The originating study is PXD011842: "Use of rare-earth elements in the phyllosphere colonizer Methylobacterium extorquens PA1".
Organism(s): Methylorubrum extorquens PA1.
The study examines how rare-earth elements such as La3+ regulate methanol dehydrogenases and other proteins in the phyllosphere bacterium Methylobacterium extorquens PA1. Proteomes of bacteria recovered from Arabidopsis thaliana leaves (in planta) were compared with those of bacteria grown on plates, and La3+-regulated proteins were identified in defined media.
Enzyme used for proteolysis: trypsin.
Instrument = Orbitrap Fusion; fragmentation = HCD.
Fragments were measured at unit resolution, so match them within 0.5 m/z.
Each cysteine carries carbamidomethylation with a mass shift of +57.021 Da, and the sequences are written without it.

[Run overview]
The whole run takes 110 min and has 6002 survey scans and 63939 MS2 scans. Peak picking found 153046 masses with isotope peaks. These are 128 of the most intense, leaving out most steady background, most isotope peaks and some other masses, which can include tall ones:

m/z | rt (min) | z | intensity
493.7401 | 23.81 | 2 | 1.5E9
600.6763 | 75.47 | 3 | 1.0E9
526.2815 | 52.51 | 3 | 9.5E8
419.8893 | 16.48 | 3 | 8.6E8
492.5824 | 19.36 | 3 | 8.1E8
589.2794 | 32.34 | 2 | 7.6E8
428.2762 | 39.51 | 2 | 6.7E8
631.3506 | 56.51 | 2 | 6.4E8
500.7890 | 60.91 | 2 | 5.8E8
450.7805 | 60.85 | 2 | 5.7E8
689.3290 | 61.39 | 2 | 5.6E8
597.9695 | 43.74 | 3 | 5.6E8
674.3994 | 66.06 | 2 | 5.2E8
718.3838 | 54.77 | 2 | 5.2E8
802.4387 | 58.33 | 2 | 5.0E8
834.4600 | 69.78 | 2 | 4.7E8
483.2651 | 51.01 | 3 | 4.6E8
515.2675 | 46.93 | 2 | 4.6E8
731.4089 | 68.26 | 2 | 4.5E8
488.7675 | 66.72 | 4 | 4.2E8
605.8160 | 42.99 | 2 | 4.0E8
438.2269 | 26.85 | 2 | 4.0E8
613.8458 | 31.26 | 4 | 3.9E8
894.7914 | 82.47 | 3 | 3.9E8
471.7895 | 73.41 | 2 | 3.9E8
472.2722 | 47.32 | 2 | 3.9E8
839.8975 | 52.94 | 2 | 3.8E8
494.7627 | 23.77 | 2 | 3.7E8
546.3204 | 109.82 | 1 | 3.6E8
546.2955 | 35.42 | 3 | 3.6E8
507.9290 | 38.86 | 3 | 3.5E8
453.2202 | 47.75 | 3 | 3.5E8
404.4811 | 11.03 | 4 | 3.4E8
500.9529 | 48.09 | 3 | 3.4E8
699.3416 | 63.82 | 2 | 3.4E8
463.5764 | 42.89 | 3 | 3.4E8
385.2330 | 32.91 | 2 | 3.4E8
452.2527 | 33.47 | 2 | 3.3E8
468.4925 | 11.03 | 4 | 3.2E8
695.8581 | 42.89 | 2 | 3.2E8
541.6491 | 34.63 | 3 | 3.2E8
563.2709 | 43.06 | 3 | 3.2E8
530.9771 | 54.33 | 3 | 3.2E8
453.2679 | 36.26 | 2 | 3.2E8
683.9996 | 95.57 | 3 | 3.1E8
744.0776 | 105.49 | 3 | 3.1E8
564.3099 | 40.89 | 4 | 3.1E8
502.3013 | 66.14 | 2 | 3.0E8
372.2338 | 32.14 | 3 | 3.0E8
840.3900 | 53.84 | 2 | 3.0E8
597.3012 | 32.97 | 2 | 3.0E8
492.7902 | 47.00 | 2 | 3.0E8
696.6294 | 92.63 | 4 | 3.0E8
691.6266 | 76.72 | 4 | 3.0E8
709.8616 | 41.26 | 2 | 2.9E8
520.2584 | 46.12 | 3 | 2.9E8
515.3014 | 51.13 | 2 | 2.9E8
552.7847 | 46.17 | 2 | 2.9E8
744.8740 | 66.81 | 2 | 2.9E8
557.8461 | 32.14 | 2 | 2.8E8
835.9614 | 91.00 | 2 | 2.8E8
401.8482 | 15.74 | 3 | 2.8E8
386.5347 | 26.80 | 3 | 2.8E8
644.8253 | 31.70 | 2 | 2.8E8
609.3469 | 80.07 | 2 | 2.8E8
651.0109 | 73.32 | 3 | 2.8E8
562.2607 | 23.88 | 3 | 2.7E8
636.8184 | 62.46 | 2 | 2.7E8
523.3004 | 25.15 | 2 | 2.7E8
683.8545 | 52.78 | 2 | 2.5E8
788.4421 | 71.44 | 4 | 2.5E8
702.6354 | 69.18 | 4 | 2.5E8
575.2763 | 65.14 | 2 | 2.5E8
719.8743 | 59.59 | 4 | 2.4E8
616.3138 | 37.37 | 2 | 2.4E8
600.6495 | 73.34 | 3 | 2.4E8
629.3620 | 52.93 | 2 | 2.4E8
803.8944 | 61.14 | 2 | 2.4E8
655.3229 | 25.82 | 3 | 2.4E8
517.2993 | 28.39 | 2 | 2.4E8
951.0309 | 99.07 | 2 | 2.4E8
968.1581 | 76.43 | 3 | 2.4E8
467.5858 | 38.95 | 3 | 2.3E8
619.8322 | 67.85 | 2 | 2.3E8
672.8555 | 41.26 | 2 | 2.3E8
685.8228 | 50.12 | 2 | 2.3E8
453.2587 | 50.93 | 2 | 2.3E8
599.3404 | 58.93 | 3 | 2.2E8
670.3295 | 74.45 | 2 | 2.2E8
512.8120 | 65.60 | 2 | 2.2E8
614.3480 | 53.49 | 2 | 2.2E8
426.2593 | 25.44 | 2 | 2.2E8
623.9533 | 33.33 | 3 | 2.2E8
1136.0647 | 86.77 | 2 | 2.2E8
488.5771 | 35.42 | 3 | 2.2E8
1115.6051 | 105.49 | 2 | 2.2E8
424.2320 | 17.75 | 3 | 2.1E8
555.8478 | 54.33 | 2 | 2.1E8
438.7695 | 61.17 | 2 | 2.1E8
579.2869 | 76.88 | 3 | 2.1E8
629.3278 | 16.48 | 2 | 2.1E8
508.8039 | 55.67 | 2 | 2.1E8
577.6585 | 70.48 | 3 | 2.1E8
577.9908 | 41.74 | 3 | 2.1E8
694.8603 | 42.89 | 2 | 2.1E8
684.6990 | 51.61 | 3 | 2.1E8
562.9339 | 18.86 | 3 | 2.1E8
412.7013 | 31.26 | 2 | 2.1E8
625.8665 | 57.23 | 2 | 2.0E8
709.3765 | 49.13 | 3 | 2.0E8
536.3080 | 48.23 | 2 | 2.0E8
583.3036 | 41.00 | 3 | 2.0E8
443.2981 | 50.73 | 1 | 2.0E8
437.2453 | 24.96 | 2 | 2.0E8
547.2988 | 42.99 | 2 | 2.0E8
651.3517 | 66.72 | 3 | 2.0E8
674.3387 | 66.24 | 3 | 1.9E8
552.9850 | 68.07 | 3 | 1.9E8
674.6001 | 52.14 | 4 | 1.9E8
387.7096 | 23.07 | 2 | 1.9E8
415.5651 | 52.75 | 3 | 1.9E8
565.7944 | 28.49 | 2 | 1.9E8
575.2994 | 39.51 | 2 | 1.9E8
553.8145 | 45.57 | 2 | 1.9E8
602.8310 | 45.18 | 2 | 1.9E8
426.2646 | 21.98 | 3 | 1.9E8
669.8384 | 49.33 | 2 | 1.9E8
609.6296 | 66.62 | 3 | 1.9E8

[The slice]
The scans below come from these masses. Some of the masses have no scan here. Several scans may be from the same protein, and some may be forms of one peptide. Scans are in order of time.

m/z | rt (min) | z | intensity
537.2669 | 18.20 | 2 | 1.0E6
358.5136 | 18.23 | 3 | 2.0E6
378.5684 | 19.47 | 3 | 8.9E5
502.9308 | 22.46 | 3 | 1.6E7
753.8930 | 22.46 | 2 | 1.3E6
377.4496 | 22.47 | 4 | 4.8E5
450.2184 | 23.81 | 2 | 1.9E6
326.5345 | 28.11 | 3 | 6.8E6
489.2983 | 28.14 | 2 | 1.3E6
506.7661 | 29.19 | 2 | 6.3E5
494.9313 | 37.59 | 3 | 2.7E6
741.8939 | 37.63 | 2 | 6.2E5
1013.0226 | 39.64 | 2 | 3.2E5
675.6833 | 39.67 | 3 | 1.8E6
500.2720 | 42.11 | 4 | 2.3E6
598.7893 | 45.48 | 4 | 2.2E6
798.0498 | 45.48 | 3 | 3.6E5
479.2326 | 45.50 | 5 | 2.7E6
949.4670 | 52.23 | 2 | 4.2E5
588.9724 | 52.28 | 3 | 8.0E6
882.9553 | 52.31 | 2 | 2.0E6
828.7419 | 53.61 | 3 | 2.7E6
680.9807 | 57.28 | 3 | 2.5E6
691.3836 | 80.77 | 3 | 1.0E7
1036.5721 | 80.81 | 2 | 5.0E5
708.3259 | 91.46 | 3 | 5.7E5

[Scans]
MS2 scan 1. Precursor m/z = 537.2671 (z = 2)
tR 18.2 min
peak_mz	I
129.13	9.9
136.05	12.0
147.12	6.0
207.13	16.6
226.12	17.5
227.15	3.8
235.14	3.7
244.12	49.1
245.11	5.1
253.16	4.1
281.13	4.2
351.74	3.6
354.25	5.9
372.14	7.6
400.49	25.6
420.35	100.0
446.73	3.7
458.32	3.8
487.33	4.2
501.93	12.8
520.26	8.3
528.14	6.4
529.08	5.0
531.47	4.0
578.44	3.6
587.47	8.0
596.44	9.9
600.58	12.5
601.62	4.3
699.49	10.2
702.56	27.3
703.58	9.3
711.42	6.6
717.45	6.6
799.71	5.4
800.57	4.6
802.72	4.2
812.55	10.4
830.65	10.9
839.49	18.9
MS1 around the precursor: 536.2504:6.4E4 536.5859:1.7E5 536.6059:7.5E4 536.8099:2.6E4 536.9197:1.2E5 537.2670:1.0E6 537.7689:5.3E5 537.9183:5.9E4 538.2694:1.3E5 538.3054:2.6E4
Possible identities:
1. AYHDETLPK - 99%
Protein: Phosphomethylpyrimidine synthase (thiC, A0AAX3WLL3, Methylorubrum extorquens)
Annotation:
147.12: y1+
244.12: y2+
458.32: y4+
587.47: y5+
702.56: y6+
351.74: y6++
839.49: y7+
420.35: y7++
501.93: y8++
235.14: b2+
372.14: b3+
487.33: b4+
717.45: b6+
830.65: b7+
129.13: y1-H2O+
226.12: y2-H2O+
354.25: b3-H2O+
699.49: b6-H2O+
812.55: b7-H2O+
207.13: a2+
136.05: Y immonium
703.58: y6+ 13C

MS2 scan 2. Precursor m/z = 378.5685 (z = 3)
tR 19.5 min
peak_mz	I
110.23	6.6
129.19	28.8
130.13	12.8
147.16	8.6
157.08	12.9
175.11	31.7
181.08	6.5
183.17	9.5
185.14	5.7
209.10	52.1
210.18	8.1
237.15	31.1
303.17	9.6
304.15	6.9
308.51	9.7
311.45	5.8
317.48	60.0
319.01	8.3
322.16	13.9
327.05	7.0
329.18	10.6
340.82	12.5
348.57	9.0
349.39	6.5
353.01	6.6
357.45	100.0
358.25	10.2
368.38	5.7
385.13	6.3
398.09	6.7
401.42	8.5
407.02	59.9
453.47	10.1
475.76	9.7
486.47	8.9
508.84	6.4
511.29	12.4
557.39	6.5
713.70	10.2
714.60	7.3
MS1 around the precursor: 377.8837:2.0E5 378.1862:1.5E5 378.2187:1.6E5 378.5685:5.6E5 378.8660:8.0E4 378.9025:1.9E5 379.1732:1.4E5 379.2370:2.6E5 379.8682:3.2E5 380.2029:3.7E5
Possible identities:
1. LAHVPLTARR - 99%
Protein: Phosphomethylpyrimidine synthase (thiC, A0AAX3WLL3, Methylorubrum extorquens)
Annotation:
175.11: y1+
308.51: y5++
357.45: y6++
407.02: y7++
475.76: y8++
317.48: y8+++
511.29: y9++
185.14: b2+
322.16: b3+
385.13: y3-NH3+
157.08: a2+ or y1-H2O+
110.23: H immonium

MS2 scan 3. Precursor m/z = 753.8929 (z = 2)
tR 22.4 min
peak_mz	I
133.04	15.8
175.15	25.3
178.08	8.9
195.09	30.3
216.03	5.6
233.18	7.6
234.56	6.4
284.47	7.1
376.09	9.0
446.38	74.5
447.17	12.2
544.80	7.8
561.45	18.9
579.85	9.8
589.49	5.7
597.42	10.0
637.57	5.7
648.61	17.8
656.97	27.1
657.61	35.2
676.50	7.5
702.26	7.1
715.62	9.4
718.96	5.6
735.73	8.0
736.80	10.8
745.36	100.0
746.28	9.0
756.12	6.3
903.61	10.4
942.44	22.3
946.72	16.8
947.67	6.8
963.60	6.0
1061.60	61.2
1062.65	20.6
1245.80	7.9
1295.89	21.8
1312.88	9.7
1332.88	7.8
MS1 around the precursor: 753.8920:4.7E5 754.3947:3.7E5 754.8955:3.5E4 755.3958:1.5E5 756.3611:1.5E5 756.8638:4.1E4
Possible identities:
1. GHPAAQLRDDALSR - 90%
Protein: Phosphomethylpyrimidine synthase (thiC, A0AAX3WLL3, Methylorubrum extorquens)
Annotation:
175.15: y1+
446.38: y4+
561.45: y5+
676.50: y6+
1312.88: y12+
656.97: y12++
195.09: b2+
946.72: b9+
1061.60: b10+
1245.80: b12+
1332.88: b13+
1295.89: y12-NH3+
745.36: p-H2O++
947.67: b9+ 13C
1062.65: b10+ 13C

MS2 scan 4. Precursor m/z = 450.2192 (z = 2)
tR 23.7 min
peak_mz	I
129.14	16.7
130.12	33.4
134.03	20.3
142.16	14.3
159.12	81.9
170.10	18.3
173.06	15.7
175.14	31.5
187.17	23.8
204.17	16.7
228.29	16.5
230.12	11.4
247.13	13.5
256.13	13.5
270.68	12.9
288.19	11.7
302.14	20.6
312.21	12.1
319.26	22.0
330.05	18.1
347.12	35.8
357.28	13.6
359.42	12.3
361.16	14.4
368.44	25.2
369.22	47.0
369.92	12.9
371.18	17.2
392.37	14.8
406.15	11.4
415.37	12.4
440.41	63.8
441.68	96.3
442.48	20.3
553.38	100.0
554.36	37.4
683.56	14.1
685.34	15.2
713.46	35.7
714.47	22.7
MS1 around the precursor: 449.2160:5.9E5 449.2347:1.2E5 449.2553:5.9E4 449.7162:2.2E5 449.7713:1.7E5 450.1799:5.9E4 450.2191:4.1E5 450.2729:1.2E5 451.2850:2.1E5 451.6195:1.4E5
Possible identities:
1. WCLAGHR - 99%
Protein: Phosphomethylpyrimidine synthase (thiC, A0AAX3WLL3, Methylorubrum extorquens)
Annotation:
175.14: y1+
312.21: y2+
369.22: y3+
440.41: y4+
553.38: y5+
713.46: y6+
357.28: y6++
347.12: b2+
441.68: p-H2O++
554.36: y5+ 13C

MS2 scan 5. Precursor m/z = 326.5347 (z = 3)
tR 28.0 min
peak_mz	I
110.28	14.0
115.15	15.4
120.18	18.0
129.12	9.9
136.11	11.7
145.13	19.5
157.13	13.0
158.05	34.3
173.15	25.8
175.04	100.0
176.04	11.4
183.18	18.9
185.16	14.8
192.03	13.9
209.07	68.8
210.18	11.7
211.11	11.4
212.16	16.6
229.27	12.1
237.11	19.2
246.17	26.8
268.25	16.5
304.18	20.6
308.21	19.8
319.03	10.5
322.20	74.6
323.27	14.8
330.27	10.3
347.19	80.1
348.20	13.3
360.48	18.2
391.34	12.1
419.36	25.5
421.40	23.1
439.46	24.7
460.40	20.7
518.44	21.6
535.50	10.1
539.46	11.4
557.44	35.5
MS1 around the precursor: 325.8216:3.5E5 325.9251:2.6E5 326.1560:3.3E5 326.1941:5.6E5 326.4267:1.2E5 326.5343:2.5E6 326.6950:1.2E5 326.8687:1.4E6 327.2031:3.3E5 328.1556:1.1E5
Against scan 2, this peptide measures about 156.10 Da lighter. The peaks in common include that scan's b2+, b3+ and y1+.
Possible identities:
1. LAHVPLTAR - 99%
Protein: Phosphomethylpyrimidine synthase (thiC, A0AAX3WLL3, Methylorubrum extorquens)
Annotation:
175.04: y1+
246.17: y2+
347.19: y3+
460.40: y4+
557.44: y5+
185.16: b2+
322.20: b3+
421.40: b4+
518.44: b5+
304.18: b3-H2O+
157.13: a2+ or y1-H2O+
110.28: H immonium

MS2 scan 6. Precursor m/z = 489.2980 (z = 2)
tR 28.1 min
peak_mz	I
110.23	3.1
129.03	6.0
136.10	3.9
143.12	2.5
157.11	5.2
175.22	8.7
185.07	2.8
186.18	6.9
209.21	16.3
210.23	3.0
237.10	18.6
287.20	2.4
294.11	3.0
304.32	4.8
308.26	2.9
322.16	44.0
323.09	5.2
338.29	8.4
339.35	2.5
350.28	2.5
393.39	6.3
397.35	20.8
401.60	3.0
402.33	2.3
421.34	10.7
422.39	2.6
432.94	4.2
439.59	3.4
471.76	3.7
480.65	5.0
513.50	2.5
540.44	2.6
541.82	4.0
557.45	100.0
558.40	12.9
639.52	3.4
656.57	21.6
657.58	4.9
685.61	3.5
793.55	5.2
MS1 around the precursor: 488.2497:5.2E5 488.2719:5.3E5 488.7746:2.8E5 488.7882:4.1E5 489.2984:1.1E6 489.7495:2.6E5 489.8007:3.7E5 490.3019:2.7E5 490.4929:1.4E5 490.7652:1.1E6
The same neutral mass as scan 5, at another charge and at about the same time. The peaks in common include that scan's b2+, b3+, b4+, y1+ and y5+.
Possible identities:
1. LAHVPLTAR - 99%
Protein: Phosphomethylpyrimidine synthase (thiC, A0AAX3WLL3, Methylorubrum extorquens)
Annotation:
175.22: y1+
557.45: y5+
656.57: y6+
793.55: y7+
397.35: y7++
432.94: y8++
185.07: b2+
322.16: b3+
421.34: b4+
540.44: y5-NH3+
639.52: y6-NH3+
304.32: b3-H2O+
110.23: H immonium
422.39: b4+ 13C
558.40: y5+ 13C
657.58: y6+ 13C

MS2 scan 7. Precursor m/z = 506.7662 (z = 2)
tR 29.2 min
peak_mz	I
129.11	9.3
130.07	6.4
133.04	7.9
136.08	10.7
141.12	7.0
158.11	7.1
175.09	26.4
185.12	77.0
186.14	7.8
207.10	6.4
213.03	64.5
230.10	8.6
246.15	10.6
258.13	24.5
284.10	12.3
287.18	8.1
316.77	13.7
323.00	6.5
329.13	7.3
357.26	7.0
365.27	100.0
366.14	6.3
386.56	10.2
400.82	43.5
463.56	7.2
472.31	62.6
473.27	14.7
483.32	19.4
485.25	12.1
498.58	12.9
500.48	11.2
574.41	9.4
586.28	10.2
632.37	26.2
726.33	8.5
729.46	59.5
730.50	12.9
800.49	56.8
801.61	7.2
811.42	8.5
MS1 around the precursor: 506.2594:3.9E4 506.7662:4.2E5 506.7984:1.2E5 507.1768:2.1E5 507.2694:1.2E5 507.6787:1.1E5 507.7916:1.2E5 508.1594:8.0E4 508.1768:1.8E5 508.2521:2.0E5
Possible identities:
1. LVAPCPAER - 99%
Protein: Phosphomethylpyrimidine synthase (thiC, A0AAX3WLL3, Methylorubrum extorquens)
Annotation:
175.09: y1+
472.31: y4+
632.37: y5+
316.77: y5++
729.46: y6+
365.27: y6++
800.49: y7+
400.82: y7++
213.03: b2+
284.10: b3+
158.11: y1-NH3+
287.18: y2-NH3+
357.26: y3-H2O+
185.12: a2+
473.27: y4+ 13C
730.50: y6+ 13C
801.61: y7+ 13C

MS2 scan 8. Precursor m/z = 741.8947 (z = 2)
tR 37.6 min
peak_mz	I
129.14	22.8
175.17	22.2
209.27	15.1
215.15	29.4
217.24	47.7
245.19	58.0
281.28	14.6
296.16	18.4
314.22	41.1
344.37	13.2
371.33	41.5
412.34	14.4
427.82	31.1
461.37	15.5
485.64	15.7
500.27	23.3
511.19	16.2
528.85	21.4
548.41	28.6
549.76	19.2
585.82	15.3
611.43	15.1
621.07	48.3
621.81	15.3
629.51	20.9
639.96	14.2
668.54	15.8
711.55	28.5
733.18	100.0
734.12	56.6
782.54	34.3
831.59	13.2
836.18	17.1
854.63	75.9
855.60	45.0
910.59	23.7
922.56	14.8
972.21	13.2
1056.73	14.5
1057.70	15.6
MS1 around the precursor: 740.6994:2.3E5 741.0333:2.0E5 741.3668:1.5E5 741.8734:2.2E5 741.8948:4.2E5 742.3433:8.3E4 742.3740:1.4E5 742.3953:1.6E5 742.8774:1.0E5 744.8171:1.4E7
Possible identities:
1. EIALSDPKEEPVR - 99%
Protein: Phosphomethylpyrimidine synthase (thiC, A0AAX3WLL3, Methylorubrum extorquens)
Annotation:
175.17: y1+
371.33: y3+
500.27: y4+
854.63: y7+
485.64: y8++
1056.73: y9+
528.85: y9++
621.07: y11++
314.22: b3+
296.16: b3-H2O+
215.15: a2+
427.82: y7++ or b8++
611.43: b6-H2O+ or y5-H2O+
629.51: y5+ or b6+
733.18: p-H2O++
855.60: y7+ 13C

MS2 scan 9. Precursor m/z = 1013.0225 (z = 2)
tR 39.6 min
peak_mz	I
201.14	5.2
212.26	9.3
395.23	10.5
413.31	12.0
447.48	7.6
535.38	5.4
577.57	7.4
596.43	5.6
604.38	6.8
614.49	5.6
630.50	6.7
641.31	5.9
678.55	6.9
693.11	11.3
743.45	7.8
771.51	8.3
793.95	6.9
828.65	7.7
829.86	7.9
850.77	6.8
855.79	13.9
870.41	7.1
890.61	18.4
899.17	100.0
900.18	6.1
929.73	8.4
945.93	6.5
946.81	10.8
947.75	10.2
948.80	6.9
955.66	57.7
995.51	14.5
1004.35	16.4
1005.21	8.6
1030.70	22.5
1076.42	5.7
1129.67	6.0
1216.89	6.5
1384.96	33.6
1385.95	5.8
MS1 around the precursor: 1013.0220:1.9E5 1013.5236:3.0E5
Possible identities:
1. DLPNSNPASVTTGPVQGSRK - 99%
Protein: Phosphomethylpyrimidine synthase (thiC, A0AAX3WLL3, Methylorubrum extorquens)
Annotation:
447.48: y4+
771.51: y7+
828.65: y8+
929.73: y9+
1030.70: y10+
1129.67: y11+
1216.89: y12+
1384.96: y14+
693.11: y14++
850.77: y17++
899.17: y18++
955.66: y19++
641.31: b6+
995.51: b10+
946.81: y19-H2O++
212.26: b2-NH3+
201.14: a2+
1004.35: p-H2O++
1385.95: y14+ 13C

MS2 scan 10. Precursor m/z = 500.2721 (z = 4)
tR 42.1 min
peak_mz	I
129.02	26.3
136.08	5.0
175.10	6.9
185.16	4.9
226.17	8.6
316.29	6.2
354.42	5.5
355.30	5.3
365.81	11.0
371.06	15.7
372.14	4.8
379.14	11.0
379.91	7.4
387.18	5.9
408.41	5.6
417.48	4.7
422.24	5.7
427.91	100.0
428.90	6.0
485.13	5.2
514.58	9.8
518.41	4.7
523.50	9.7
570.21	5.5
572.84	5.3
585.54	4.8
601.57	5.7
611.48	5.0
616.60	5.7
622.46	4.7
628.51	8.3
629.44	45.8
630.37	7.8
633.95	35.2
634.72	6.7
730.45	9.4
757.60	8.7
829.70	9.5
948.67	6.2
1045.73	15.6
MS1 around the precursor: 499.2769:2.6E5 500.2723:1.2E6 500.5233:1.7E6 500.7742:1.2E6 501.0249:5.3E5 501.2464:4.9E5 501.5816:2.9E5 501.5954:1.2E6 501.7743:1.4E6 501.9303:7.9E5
Possible identities:
1. VPYREIALSDPKEEPVR - 99%
Protein: Phosphomethylpyrimidine synthase (thiC, A0AAX3WLL3, Methylorubrum extorquens)
Annotation:
175.10: y1+
629.44: y5+
757.60: y6+
427.91: y7++
585.54: y10++
601.57: y15+++
633.95: y16+++
829.70: b7+
572.84: b10++
611.48: y5-H2O+
730.45: a6+
371.06: y3+ or b6-H2O++
136.08: Y immonium
630.37: y5+ 13C

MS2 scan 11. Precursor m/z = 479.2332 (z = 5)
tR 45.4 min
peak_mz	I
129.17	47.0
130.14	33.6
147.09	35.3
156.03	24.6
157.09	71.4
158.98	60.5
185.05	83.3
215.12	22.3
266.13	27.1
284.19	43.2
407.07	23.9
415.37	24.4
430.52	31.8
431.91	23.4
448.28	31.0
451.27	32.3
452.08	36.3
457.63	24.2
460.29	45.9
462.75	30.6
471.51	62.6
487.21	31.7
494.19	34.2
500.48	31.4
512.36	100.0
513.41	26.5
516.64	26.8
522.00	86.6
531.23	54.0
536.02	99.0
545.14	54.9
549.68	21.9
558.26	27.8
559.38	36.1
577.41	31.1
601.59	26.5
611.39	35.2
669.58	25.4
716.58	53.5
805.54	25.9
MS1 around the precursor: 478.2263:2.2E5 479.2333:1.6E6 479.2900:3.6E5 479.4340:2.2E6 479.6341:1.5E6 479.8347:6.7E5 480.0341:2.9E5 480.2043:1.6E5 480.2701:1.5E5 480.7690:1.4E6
Possible identities:
1. IAWDKGCQTMIEGPGHVPMHK - 99%
Protein: Phosphomethylpyrimidine synthase (thiC, A0AAX3WLL3, Methylorubrum extorquens)
Annotation:
147.09: y1+
284.19: y2+
415.37: y3+
512.36: y4+
611.39: y5+
805.54: y7+
545.14: y10++
601.59: y11++
185.05: b2+
266.13: y2-H2O+
157.09: a2+
158.98: W immonium
513.41: y4+ 13C

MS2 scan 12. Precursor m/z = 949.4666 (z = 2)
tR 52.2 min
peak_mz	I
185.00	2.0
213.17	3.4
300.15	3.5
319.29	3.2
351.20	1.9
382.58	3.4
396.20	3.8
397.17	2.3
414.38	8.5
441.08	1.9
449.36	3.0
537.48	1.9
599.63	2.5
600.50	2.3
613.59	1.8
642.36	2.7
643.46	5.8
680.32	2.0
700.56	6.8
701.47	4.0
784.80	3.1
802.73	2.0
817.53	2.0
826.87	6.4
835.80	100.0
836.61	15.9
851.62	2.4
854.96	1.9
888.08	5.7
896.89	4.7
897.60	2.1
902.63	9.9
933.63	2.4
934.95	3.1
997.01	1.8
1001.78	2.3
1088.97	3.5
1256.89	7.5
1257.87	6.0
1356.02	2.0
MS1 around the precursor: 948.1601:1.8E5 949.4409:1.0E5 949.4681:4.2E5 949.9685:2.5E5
Possible identities:
1. DLPN[Deamidated]SNPASVTTGPVQGSR - 85%
2. DLPNSN[Deamidated]PASVTTGPVQGSR - 10%
Protein: Phosphomethylpyrimidine synthase (thiC, A0AAX3WLL3, Methylorubrum extorquens)
Annotation under the best match:
319.29: y3+
643.46: y6+
700.56: y7+
902.63: y9+
1001.78: y10+
1256.89: y13+
835.80: y17++
642.36: b6+
897.60: b9+
701.47: y7+ 13C
1257.87: y13+ 13C

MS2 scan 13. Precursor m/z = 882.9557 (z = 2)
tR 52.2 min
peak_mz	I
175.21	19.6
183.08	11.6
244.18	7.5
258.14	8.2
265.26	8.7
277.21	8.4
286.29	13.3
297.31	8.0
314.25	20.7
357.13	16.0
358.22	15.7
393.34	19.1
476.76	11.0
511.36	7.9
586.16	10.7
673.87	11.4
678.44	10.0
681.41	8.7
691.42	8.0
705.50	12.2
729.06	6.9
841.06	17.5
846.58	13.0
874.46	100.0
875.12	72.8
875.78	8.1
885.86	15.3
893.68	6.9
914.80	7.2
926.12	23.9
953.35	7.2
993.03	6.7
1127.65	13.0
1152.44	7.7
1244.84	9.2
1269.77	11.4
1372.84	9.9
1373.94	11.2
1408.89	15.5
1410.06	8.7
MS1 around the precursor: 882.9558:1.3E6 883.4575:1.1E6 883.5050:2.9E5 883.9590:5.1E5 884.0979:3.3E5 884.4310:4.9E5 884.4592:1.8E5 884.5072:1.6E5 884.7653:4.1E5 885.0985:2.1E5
Possible identities:
1. RAEPGQLVTQYEFAR - 90%
Protein: Phosphomethylpyrimidine synthase (thiC, A0AAX3WLL3, Methylorubrum extorquens)
Annotation:
175.21: y1+
393.34: y3+
1408.89: y12+
357.13: b3+
511.36: b5+
476.76: b9++
1372.84: b12+
1410.06: y12+ 13C

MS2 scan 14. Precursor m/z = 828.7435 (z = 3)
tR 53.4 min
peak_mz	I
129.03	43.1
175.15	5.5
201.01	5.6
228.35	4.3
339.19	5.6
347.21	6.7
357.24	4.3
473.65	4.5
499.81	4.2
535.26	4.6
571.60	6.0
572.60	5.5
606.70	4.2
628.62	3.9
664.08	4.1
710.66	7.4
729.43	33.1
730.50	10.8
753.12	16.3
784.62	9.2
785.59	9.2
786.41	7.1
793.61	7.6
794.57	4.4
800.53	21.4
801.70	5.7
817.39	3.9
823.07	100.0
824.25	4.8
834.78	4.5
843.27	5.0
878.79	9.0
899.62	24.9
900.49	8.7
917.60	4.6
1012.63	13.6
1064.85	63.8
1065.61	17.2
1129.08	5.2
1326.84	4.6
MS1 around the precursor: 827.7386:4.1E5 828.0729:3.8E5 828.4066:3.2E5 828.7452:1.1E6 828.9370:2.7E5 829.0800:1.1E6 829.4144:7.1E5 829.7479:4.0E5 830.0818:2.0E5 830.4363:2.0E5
Relative to scan 7, the neutral mass is about 1471.69 Da heavier. Shared peaks include scan 7's y1+, y6+ and y7+.
Possible identities:
1. EVKPEDNGFAAADKLVAPCPAER - 90%
Protein: Phosphomethylpyrimidine synthase (thiC, A0AAX3WLL3, Methylorubrum extorquens)
Annotation:
175.15: y1+
729.43: y6+
800.53: y7+
899.62: y8+
1012.63: y9+
628.62: y11++
1326.84: y12+
1064.85: y20++
753.12: y21+++
793.61: b15++
843.27: b16++
878.79: b17++
339.19: b3-H2O+
784.62: b15-H2O++ or a7+
823.07: p-H2O+++
730.50: y6+ 13C
801.70: y7+ 13C
900.49: y8+ 13C

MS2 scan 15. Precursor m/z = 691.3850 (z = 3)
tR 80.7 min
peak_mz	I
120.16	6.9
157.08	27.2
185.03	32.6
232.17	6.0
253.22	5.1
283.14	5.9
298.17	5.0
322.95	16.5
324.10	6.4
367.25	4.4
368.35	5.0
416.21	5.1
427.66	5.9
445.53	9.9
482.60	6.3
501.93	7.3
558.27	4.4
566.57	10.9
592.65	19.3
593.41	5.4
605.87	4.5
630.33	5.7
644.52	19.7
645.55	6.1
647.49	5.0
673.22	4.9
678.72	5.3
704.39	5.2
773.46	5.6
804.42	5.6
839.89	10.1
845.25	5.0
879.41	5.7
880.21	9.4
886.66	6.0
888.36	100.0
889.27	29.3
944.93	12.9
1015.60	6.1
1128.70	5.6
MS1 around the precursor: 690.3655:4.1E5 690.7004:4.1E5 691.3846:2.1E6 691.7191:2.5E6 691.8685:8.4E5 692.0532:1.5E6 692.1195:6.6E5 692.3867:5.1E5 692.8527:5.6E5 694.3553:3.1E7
Possible identities:
1. AIIPANINHLELEPMAIGR - 99%
Protein: Phosphomethylpyrimidine synthase (thiC, A0AAX3WLL3, Methylorubrum extorquens)
Annotation:
232.17: y2+
416.21: y4+
644.52: y6+
322.95: y6++
773.46: y7+
886.66: y8+
1015.60: y9+
1128.70: y10+
839.89: y15++
888.36: y16++
592.65: y16+++
944.93: y17++
630.33: y17+++
185.03: b2+
298.17: b3+
157.08: y1-H2O+ or a2+
645.55: y6+ 13C

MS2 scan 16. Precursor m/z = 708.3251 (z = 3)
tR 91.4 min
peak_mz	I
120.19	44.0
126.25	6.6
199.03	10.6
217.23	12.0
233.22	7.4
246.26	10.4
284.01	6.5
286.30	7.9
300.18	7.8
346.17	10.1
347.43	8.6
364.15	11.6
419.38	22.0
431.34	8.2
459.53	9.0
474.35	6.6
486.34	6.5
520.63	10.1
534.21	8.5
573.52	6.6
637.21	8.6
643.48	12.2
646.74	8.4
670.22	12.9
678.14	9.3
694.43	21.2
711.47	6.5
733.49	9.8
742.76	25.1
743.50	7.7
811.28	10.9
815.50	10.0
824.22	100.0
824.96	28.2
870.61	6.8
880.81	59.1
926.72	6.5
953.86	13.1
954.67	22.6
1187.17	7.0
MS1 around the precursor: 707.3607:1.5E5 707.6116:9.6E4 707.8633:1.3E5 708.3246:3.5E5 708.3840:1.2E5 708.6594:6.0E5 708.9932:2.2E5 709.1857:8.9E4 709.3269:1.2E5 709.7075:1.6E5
Possible identities:
1. ESFLYERFDEICDIMR - 99%
Protein: Phosphomethylpyrimidine synthase (thiC, A0AAX3WLL3, Methylorubrum extorquens)
Annotation:
419.38: y3+
694.43: y5+
678.14: y10++
742.76: y11++
824.22: y12++
880.81: y13++
953.86: y14++
217.23: b2+
364.15: b3+
733.49: y11-H2O++
346.17: b3-H2O+
120.19: F immonium

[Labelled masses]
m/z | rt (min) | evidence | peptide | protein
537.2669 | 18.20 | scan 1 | AYHDETLPK | thiC
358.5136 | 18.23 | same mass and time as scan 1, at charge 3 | AYHDETLPK | thiC
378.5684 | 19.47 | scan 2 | LAHVPLTARR | thiC
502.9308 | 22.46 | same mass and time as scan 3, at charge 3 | GHPAAQLRDDALSR | thiC
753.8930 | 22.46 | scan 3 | GHPAAQLRDDALSR | thiC
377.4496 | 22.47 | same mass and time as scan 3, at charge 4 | GHPAAQLRDDALSR | thiC
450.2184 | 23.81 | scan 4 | WCLAGHR | thiC
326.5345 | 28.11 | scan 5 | LAHVPLTAR | thiC
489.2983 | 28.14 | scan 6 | LAHVPLTAR | thiC
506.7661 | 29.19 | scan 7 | LVAPCPAER | thiC
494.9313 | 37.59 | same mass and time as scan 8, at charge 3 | EIALSDPKEEPVR | thiC
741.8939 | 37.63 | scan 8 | EIALSDPKEEPVR | thiC
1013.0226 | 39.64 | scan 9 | DLPNSNPASVTTGPVQGSRK | thiC
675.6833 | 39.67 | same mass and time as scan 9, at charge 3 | DLPNSNPASVTTGPVQGSRK | thiC
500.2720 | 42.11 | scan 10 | VPYREIALSDPKEEPVR | thiC
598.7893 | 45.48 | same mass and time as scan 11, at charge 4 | IAWDKGCQTMIEGPGHVPMHK | thiC
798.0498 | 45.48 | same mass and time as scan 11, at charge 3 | IAWDKGCQTMIEGPGHVPMHK | thiC
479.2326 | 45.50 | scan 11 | IAWDKGCQTMIEGPGHVPMHK | thiC
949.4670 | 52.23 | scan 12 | DLPN[Deamidated]SNPASVTTGPVQGSR (site uncertain) | thiC
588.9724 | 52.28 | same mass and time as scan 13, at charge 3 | RAEPGQLVTQYEFAR | thiC
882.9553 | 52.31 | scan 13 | RAEPGQLVTQYEFAR | thiC
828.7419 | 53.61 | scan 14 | EVKPEDNGFAAADKLVAPCPAER | thiC
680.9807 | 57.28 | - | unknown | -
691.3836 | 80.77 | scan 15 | AIIPANINHLELEPMAIGR | thiC
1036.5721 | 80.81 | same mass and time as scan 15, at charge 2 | AIIPANINHLELEPMAIGR | thiC
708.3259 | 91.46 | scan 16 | ESFLYERFDEICDIMR | thiC

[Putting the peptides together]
- Scans 1, 2, 3, 4, 5, 6, 7, 8, 9, 10, 11, 12, 13, 14, 15 and 16: 15 peptides of Phosphomethylpyrimidine synthase (thiC, A0AAX3WLL3, Methylorubrum extorquens). These scans cover residues 9-28, 41-57, 98-120, 124-138, 196-214, 322-331, 346-368, 406-426, 513-526 and 548-556 of its 630 residues.